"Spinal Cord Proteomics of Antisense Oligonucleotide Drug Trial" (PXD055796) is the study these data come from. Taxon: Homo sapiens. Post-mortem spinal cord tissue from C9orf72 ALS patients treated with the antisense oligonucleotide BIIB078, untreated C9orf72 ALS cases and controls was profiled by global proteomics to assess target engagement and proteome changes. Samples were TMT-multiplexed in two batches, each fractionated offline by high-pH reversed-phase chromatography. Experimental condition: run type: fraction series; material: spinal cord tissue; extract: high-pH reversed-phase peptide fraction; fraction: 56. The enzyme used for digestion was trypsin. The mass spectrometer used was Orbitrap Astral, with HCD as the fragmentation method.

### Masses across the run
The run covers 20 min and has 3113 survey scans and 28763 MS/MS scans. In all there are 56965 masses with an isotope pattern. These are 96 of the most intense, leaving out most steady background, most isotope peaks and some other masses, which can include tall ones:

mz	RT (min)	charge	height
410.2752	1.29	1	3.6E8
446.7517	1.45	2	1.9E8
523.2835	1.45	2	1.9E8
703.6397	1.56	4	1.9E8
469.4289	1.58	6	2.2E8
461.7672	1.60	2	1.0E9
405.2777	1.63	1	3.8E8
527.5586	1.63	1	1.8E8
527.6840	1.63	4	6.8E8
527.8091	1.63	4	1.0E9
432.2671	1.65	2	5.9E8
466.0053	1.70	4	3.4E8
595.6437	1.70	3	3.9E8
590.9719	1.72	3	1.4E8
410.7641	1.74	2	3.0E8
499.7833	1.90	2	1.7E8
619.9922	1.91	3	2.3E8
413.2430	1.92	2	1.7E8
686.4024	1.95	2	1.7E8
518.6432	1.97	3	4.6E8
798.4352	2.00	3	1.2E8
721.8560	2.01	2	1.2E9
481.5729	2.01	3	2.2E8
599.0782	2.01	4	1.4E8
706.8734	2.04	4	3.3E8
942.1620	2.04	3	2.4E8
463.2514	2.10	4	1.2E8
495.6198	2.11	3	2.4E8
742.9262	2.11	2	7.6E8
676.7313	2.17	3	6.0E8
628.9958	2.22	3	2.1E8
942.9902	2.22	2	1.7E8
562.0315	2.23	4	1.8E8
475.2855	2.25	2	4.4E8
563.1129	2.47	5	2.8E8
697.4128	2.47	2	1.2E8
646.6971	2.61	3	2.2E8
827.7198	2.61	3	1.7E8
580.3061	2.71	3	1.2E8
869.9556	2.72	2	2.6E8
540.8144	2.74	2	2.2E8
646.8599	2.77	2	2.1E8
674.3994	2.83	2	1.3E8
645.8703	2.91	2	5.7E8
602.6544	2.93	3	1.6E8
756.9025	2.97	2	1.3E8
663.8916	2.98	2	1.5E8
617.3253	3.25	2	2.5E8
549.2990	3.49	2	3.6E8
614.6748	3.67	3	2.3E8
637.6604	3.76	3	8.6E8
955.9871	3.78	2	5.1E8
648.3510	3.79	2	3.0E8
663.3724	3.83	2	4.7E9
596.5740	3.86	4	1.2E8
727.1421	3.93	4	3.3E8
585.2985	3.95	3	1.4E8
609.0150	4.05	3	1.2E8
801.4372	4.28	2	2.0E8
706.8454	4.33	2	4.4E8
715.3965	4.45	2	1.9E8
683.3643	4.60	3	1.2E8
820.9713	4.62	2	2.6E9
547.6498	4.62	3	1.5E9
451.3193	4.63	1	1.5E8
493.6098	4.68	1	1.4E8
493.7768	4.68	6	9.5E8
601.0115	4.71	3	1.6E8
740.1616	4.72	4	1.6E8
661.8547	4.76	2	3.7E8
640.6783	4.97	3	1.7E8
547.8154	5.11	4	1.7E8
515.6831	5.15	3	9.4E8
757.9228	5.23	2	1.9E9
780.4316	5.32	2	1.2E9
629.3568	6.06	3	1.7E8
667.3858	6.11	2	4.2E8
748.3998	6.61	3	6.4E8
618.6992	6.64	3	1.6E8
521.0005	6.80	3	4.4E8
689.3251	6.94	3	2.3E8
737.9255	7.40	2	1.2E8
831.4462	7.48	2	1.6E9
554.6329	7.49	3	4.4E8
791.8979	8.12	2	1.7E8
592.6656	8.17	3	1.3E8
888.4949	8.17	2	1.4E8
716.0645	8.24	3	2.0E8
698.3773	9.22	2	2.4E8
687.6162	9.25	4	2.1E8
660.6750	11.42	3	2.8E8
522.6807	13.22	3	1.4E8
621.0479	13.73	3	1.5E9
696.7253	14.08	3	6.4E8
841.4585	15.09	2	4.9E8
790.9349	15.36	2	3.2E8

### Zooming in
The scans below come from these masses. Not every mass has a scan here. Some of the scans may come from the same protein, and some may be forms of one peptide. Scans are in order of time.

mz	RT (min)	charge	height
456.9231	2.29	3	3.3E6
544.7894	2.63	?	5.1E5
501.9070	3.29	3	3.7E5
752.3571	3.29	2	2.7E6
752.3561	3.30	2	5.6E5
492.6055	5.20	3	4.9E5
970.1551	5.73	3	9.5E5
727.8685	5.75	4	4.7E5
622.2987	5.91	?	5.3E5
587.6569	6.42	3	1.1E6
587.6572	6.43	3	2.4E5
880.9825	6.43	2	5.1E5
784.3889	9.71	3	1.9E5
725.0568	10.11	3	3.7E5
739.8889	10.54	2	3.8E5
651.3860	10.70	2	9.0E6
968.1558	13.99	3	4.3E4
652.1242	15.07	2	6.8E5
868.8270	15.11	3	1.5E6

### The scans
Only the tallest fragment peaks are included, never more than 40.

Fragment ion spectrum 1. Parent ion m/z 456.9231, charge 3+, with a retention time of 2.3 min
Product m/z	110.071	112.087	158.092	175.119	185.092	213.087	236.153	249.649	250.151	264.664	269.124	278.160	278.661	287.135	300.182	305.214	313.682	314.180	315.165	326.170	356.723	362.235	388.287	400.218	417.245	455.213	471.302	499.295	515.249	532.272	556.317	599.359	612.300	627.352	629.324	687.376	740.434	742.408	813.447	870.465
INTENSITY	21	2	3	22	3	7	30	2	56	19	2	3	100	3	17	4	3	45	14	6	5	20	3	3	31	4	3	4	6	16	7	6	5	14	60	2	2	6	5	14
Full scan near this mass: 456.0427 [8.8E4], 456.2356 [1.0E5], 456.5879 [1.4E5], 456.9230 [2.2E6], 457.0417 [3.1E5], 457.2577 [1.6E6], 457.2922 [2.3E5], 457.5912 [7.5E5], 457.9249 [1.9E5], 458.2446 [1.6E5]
Likeliest peptide: [TMTpro]-GHGALPDLER [secure]
From: Transmembrane protein 132E (TMEM132E, Q6IEE7)
Interpreted peaks:
175.119  y1 +R
417.245  y3 +LE
532.272  y4 +D
629.324  y5 +P
315.165  y5++
742.408  y6 +L
813.447  y7 +A
870.465  y8 +G
362.235  b1 +[TMTpro]-G
499.295  b2 +H
250.151  b2++
556.317  b3 +G
278.661  b3++
627.352  b4 +A
314.180  b4++
740.434  b5 +L
158.092  y1-NH3
287.135  y2-NH3
400.218  y3-NH3
515.249  y4-NH3
612.300  y5-NH3
471.302  a2
599.359  a4
185.092  int. PD-CO
213.087  int. PD
326.170  int. LPD
455.213  int. PDLE
110.071  imm. H
112.087  imm. R-NH3
305.214  whole tag

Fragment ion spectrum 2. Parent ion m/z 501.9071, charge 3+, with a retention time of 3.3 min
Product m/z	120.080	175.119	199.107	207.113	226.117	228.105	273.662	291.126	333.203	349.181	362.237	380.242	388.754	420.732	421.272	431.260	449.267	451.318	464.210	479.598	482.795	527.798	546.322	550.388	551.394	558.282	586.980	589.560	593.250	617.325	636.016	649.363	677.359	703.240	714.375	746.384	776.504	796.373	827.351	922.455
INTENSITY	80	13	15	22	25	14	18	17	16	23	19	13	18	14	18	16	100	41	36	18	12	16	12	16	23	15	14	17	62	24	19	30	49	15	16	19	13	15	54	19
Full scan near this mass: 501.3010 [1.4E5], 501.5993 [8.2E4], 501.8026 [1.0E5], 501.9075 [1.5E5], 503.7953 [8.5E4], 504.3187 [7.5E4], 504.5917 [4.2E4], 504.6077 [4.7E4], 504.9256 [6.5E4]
Likeliest peptide: [TMTpro]-GSPMSFEDSSR [secure]
From: Ubiquitin-protein ligase E3C (UBE3C, Q15386)
Interpreted peaks:
175.119  y1 +R
349.181  y3 +SS
464.210  y4 +D
593.250  y5 +E
827.351  y7 +SF
362.237  b1 +[TMTpro]-G
449.267  b2 +S
546.322  b3 +P
677.359  b4 +M
431.260  b2-H2O
746.384  b5-H2O
421.272  a2
649.363  a4
120.080  imm. F

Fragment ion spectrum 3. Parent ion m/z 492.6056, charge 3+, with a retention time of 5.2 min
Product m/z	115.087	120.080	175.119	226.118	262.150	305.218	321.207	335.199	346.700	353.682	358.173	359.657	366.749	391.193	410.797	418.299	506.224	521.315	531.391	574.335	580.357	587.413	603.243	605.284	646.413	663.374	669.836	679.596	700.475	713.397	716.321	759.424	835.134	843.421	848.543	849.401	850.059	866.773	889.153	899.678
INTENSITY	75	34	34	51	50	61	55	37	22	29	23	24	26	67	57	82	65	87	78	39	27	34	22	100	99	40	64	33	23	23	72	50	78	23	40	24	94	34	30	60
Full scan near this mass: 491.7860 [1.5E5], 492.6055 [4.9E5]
Likeliest peptide: [TMTpro]-LIDPQVDESR [secure]
From: E3 ubiquitin-protein ligase RNF213 (RNF213, Q63HN8)
Interpreted peaks:
175.119  y1 +R
262.150  y2 +S
391.193  y3 +E
506.224  y4 +D
605.284  y5 +V
418.299  b1 +[TMTpro]-L
531.391  b2 +I
646.413  b3 +D
716.321  y6-NH3
358.173  y6-H2O++

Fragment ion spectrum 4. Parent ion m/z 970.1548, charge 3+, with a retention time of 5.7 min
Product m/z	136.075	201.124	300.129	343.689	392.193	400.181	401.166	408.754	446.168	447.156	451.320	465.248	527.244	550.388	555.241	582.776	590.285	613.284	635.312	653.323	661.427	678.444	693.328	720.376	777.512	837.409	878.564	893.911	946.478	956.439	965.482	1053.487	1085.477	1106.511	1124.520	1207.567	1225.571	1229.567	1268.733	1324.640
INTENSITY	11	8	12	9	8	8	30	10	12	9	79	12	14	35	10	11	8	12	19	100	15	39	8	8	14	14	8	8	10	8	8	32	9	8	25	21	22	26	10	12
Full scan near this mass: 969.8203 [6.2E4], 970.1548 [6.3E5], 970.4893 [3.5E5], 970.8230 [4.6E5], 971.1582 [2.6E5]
Likeliest peptide: [TMTpro]-C[Carbamidomethyl]STPSTDATVQGNYEDTVQVK[TMTpro] [secure]
From: Prostaglandin F2 receptor negative regulator (PTGFRN, Q9P2B2)
Interpreted peaks:
451.320  y1 +K[TMTpro]
550.388  y2 +V
678.444  y3 +Q
777.512  y4 +V
878.564  y5 +T
465.248  b1 +[TMTpro]-C[Carbamidomethyl]
653.323  b3 +ST
837.409  b5 +PS
1053.487  b7 +TD
1124.520  b8 +A
1225.571  b9 +T
1324.640  b10 +V
661.427  y3-NH3
720.376  y10-NH3++
635.312  b3-H2O
1106.511  b8-H2O
1207.567  b9-H2O
201.124  int. TV
300.129  int. QGN
401.166  int. PSTD
136.075  imm. Y

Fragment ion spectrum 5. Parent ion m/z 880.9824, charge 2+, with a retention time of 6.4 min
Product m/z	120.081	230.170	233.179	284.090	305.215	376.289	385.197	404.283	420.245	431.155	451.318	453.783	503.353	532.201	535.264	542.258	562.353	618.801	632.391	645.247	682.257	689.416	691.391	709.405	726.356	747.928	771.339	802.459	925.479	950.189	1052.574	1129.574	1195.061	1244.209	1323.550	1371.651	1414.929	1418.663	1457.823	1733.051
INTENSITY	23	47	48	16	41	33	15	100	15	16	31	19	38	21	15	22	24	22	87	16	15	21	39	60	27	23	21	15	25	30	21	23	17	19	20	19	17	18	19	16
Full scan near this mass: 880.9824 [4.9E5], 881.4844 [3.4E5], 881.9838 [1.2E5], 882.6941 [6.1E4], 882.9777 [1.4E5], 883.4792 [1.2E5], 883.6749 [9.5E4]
Likeliest peptide: [TMTpro]-VVEGFTDEEK[TMTpro] [secure]
From: Ubiquitin-protein ligase E3C (UBE3C, Q15386)
Interpreted peaks:
451.318  y1 +K[TMTpro]
709.405  y3 +EE
925.479  y5 +TD
1129.574  y7 +GF
404.283  b1 +[TMTpro]-V
503.353  b2 +V
632.391  b3 +E
689.416  b4 +G
1052.574  b7 +FTD
562.353  y2-H2O
691.391  y3-H2O
376.289  a1
120.081  imm. F
305.215  whole tag

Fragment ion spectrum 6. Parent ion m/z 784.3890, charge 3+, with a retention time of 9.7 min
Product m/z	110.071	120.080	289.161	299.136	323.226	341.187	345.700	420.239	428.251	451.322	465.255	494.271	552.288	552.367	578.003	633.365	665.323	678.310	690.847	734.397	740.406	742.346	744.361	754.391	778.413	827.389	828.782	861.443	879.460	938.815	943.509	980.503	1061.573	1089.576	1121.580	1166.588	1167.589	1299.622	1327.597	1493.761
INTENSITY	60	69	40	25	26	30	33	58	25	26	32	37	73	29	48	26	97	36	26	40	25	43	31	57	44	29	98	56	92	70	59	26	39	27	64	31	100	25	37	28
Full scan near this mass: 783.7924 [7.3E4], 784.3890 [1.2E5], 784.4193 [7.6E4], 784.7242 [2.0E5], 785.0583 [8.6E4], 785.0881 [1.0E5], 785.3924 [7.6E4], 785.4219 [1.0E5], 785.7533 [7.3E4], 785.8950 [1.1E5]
Likeliest peptide: [TMTpro]-DMNLTLEPEIM[Oxidation]PAATDNR [probable]
From: Aminoacylase-1 (ACY1, Q03154)
Interpreted peaks:
289.161  y2 +NR
744.361  y7
420.239  b1 +[TMTpro]-D
665.323  b3 +MN
778.413  b4 +L
879.460  b5 +T
1121.580  b7 +LE
861.443  b5-H2O

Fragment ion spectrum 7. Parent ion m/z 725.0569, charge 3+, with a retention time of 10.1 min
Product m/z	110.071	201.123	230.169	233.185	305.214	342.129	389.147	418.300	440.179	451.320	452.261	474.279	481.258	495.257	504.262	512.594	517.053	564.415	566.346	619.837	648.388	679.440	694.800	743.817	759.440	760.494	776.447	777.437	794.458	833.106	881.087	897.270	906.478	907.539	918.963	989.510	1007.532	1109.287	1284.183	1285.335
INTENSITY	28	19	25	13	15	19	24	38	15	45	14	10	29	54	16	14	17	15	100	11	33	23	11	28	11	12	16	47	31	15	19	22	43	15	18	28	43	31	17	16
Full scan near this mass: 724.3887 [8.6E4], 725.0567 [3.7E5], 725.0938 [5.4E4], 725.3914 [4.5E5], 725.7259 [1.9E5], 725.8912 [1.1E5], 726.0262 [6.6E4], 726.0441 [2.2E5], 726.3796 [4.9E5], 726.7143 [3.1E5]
Likeliest peptide: [TMTpro]-LTEEETVC[Carbamidomethyl]LDLDK[TMTpro] [secure]
From: Desmoplakin (DSP, P15924)
Interpreted peaks:
451.320  y1 +K[TMTpro]
566.346  y2 +D
679.440  y3 +L
794.458  y4 +D
907.539  y5 +L
418.300  b1 +[TMTpro]-L
648.388  b3 +TE
777.437  b4 +E
906.478  b5 +E
1007.532  b6 +T
776.447  y4-H2O
989.510  b6-H2O
201.123  int. TV
389.147  int. C[Carbamidomethyl]LD
305.214  whole tag

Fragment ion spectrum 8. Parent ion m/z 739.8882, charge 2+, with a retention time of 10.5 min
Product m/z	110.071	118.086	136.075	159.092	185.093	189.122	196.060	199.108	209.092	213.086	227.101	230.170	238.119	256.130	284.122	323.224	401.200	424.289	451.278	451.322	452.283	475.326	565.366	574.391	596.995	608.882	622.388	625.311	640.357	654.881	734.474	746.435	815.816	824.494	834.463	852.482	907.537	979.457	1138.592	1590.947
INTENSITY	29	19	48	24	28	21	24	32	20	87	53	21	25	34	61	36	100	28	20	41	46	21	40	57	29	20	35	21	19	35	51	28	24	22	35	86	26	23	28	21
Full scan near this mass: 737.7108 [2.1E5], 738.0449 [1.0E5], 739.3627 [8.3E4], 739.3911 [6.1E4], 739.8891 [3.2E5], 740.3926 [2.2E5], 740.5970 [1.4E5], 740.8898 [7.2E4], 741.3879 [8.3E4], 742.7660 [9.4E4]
Likeliest peptide: [TMTpro]-FLGTEPEPDAV [secure]
From: Thiosulfate sulfurtransferase (TST, Q16762)
Interpreted peaks:
118.086  y1 +V
189.122  y2 +A
401.200  y4 +PD
452.283  b1 +[TMTpro]-F
565.366  b2 +L
622.388  b3 +G
852.482  b5 +TE
834.463  b5-H2O
424.289  a1
284.122  int. PDA

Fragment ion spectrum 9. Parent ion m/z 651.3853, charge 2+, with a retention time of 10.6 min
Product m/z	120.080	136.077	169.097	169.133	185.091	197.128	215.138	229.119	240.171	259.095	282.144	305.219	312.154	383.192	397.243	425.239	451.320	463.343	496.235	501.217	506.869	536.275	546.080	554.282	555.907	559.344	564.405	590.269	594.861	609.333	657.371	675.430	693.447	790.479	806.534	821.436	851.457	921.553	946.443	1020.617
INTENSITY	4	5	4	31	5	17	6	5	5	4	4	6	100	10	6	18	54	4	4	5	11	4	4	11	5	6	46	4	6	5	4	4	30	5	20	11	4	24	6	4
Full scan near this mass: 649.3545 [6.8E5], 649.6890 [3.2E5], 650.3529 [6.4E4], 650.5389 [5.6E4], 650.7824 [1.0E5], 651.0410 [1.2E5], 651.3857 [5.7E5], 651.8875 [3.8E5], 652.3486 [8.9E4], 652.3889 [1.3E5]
Likeliest peptide: [Acetyl]-AAPVDLELK[TMTpro] [secure]
From: Prefoldin subunit 1 (PFDN1, O60925)
Interpreted peaks:
451.320  y1 +K[TMTpro]
564.405  y2 +L
693.447  y3 +E
806.534  y4 +L
921.553  y5 +D
1020.617  y6 +V
559.344  y7++ +P
594.861  y8++ +A
185.091  b2 +[Acetyl]-AA
282.144  b3 +P
496.235  b5 +VD
609.333  b6 +L
851.457  b8 +EL
675.430  y3-H2O
169.097  int. AP
169.133  int. PV-CO
197.128  int. PV
229.119  int. DL
312.154  int. PVD
383.192  int. APVD
425.239  int. PVDL
554.282  int. PVDLE

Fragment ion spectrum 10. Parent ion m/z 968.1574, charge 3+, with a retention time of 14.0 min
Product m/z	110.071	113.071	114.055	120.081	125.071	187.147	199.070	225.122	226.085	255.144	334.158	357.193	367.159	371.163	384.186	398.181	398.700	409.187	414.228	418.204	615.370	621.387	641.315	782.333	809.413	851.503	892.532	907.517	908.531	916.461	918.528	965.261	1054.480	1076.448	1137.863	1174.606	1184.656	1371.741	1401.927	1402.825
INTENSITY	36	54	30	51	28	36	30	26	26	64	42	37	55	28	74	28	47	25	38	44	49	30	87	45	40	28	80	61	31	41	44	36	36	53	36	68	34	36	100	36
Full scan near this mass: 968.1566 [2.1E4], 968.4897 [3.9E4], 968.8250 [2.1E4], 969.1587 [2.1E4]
Likeliest peptide: none found

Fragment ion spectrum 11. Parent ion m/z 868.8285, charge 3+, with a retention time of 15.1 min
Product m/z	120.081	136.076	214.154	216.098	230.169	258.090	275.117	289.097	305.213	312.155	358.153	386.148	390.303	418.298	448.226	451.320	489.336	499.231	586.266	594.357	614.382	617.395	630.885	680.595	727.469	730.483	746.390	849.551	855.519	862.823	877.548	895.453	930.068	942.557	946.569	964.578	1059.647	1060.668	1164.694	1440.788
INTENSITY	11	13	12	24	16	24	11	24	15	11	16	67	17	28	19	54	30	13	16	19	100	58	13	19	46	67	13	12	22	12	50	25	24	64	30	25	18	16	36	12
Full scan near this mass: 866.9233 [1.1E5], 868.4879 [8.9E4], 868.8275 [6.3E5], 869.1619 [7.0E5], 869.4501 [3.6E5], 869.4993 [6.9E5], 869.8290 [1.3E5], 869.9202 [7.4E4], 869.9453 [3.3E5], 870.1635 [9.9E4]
Likeliest peptide: [TMTpro]-IAQLFSISPC[Carbamidomethyl]QISQIYK[TMTpro] [secure]
From: Alpha-globin transcription factor CP2 (TFCP2, Q12800)
Interpreted peaks:
451.320  y1 +K[TMTpro]
614.382  y2 +Y
727.469  y3 +I
855.519  y4 +Q
942.557  y5 +S
1440.788  y9
418.298  b1 +[TMTpro]-I
489.336  b2 +A
617.395  b3 +Q
730.483  b4 +L
877.548  b5 +F
964.578  b6 +S
1164.694  b8 +IS
946.569  b6-H2O
1059.647  b7-H2O
390.303  a1
849.551  a5
862.823  parent-H2O+++
216.098  int. SQ
258.090  int. PC[Carbamidomethyl]
289.097  int. C[Carbamidomethyl]Q
386.148  int. PC[Carbamidomethyl]Q
499.231  int. PC[Carbamidomethyl]QI
586.266  int. PC[Carbamidomethyl]QIS
120.081  imm. F
136.076  imm. Y
305.213  whole tag

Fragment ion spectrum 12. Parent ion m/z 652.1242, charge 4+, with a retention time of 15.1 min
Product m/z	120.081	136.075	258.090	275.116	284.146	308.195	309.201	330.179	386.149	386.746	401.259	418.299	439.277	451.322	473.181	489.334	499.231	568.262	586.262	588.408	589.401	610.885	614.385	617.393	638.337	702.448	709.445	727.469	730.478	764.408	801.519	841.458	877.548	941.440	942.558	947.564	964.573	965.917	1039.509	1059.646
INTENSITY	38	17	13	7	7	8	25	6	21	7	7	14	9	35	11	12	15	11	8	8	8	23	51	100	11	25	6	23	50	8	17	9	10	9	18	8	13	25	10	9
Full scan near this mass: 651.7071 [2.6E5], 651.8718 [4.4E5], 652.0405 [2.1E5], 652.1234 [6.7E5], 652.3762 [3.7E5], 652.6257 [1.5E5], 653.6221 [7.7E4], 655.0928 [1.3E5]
Likeliest peptide: [TMTpro]-IAQLFSISPC[Carbamidomethyl]QISQIYK[TMTpro] isolated at M+1 [secure]
From: Alpha-globin transcription factor CP2 (TFCP2, Q12800)
Interpreted peaks:
451.322  y1 +K[TMTpro]
614.385  y2 +Y
727.469  y3 +I
942.558  y5 +SQ
764.408  y10++
418.299  b1 +[TMTpro]-I
489.334  b2 +A
617.393  b3 +Q
730.478  b4 +L
877.548  b5 +F
964.573  b6 +S
947.564  b6-NH3
1059.646  b7-H2O
589.401  a3
258.090  int. PC[Carbamidomethyl]
386.149  int. PC[Carbamidomethyl]Q
473.181  int. SPC[Carbamidomethyl]Q
499.231  int. PC[Carbamidomethyl]QI
586.262  int. PC[Carbamidomethyl]QIS
120.081  imm. F
136.075  imm. Y

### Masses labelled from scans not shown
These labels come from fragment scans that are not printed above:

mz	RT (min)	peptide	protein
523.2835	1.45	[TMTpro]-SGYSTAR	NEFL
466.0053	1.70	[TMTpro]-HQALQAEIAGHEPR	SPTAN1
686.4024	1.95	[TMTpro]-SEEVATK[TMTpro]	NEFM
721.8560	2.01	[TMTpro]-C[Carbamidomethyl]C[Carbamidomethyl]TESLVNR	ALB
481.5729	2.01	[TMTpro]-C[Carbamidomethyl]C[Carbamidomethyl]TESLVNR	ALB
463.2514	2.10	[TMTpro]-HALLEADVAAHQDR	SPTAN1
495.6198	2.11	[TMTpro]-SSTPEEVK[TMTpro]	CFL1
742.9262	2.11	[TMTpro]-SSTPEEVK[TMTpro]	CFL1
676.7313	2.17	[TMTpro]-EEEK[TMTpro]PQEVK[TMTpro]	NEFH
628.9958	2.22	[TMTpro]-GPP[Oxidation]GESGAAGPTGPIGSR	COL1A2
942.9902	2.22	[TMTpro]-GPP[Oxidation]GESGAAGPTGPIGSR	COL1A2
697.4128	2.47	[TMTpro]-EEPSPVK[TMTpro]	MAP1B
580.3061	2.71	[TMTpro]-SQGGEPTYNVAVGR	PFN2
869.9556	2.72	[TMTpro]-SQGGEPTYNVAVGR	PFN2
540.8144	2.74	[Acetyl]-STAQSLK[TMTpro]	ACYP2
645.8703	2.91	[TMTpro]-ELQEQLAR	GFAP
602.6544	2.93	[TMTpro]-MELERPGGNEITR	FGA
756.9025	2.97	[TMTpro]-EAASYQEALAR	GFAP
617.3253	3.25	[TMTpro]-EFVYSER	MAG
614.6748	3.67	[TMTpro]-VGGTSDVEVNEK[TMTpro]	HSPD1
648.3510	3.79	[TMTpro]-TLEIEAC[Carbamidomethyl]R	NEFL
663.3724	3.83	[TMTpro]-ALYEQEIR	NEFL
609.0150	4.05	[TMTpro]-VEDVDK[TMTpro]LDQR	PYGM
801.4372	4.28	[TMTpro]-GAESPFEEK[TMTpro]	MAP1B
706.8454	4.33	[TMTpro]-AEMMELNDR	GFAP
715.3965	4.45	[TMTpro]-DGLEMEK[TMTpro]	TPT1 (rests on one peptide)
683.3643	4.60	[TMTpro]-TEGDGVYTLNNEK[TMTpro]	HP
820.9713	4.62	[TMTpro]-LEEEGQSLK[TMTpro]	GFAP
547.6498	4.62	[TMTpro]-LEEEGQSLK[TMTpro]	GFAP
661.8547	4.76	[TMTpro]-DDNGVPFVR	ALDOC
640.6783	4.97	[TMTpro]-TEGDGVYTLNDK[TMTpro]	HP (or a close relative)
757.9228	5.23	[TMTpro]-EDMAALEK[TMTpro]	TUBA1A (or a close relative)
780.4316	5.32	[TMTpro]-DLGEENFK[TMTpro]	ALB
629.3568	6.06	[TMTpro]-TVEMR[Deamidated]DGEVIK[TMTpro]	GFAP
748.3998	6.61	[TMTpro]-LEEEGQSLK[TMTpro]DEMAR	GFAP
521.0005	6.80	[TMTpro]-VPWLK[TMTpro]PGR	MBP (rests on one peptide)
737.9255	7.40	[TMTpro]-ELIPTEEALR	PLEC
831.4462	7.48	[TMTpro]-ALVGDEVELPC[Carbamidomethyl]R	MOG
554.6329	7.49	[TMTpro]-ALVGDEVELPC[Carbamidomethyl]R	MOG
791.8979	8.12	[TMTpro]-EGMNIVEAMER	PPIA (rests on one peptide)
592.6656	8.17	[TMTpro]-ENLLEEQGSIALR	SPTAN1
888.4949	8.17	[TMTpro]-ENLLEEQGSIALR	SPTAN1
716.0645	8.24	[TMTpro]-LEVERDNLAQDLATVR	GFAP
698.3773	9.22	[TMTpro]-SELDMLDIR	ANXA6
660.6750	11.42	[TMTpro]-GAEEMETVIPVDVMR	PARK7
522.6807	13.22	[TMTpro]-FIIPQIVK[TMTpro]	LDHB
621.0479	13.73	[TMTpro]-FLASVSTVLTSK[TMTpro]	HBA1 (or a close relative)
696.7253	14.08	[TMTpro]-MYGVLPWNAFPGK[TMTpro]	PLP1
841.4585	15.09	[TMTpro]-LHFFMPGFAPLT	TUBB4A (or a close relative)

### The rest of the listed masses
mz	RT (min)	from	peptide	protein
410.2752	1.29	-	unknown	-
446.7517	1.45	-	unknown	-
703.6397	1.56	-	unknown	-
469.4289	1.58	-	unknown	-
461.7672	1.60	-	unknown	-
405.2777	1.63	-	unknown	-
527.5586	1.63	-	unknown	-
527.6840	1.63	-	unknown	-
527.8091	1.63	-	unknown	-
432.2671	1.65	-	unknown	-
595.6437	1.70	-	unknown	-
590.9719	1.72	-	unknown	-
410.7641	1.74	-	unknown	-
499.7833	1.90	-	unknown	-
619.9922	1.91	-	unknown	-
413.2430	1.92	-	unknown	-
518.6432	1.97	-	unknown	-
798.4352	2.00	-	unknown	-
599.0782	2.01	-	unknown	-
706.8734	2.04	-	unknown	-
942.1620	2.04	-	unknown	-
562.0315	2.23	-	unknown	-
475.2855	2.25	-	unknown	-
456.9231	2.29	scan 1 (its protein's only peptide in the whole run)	[TMTpro]-GHGALPDLER	TMEM132E (rests on one peptide)
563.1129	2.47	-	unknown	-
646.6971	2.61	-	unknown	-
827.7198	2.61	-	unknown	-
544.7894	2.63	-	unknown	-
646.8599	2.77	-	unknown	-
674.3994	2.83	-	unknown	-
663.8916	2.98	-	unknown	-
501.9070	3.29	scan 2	[TMTpro]-GSPMSFEDSSR	UBE3C
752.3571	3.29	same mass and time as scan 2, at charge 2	[TMTpro]-GSPMSFEDSSR	UBE3C
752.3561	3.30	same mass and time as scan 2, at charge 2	[TMTpro]-GSPMSFEDSSR	UBE3C
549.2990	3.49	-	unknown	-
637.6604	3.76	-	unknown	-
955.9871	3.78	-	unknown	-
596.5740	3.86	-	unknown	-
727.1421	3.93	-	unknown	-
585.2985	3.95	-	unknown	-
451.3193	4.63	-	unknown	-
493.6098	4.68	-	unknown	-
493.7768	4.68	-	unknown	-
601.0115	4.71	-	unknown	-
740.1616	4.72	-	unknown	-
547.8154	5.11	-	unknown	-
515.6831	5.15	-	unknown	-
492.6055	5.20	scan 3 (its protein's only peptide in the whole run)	[TMTpro]-LIDPQVDESR	RNF213 (rests on one peptide)
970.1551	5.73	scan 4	[TMTpro]-C[Carbamidomethyl]STPSTDATVQGNYEDTVQVK[TMTpro]	PTGFRN
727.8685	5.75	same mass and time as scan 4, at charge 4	[TMTpro]-C[Carbamidomethyl]STPSTDATVQGNYEDTVQVK[TMTpro]	PTGFRN
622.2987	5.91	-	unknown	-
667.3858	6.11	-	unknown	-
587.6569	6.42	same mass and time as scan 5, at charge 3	[TMTpro]-VVEGFTDEEK[TMTpro]	UBE3C
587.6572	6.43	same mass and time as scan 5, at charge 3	[TMTpro]-VVEGFTDEEK[TMTpro]	UBE3C
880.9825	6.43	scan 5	[TMTpro]-VVEGFTDEEK[TMTpro]	UBE3C
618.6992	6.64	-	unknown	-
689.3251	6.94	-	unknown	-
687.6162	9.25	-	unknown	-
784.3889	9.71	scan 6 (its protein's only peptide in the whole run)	[TMTpro]-DMNLTLEPEIM[Oxidation]PAATDNR	ACY1 (rests on one peptide)
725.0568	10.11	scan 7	[TMTpro]-LTEEETVC[Carbamidomethyl]LDLDK[TMTpro]	DSP
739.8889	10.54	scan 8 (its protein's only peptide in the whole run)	[TMTpro]-FLGTEPEPDAV	TST (rests on one peptide)
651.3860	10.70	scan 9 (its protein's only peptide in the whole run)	[Acetyl]-AAPVDLELK[TMTpro]	PFDN1 (rests on one peptide)
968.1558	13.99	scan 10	unknown	-
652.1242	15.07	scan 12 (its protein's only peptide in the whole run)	[TMTpro]-IAQLFSISPC[Carbamidomethyl]QISQIYK[TMTpro] isolated at M+1	TFCP2 (rests on one peptide)
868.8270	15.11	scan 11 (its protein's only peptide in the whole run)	[TMTpro]-IAQLFSISPC[Carbamidomethyl]QISQIYK[TMTpro]	TFCP2 (rests on one peptide)
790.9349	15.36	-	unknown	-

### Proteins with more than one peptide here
- Scans 2 and 5: 2 peptides of Ubiquitin-protein ligase E3C (UBE3C, Q15386). These scans cover residues 485-495 and 999-1008 of its 1083 residues.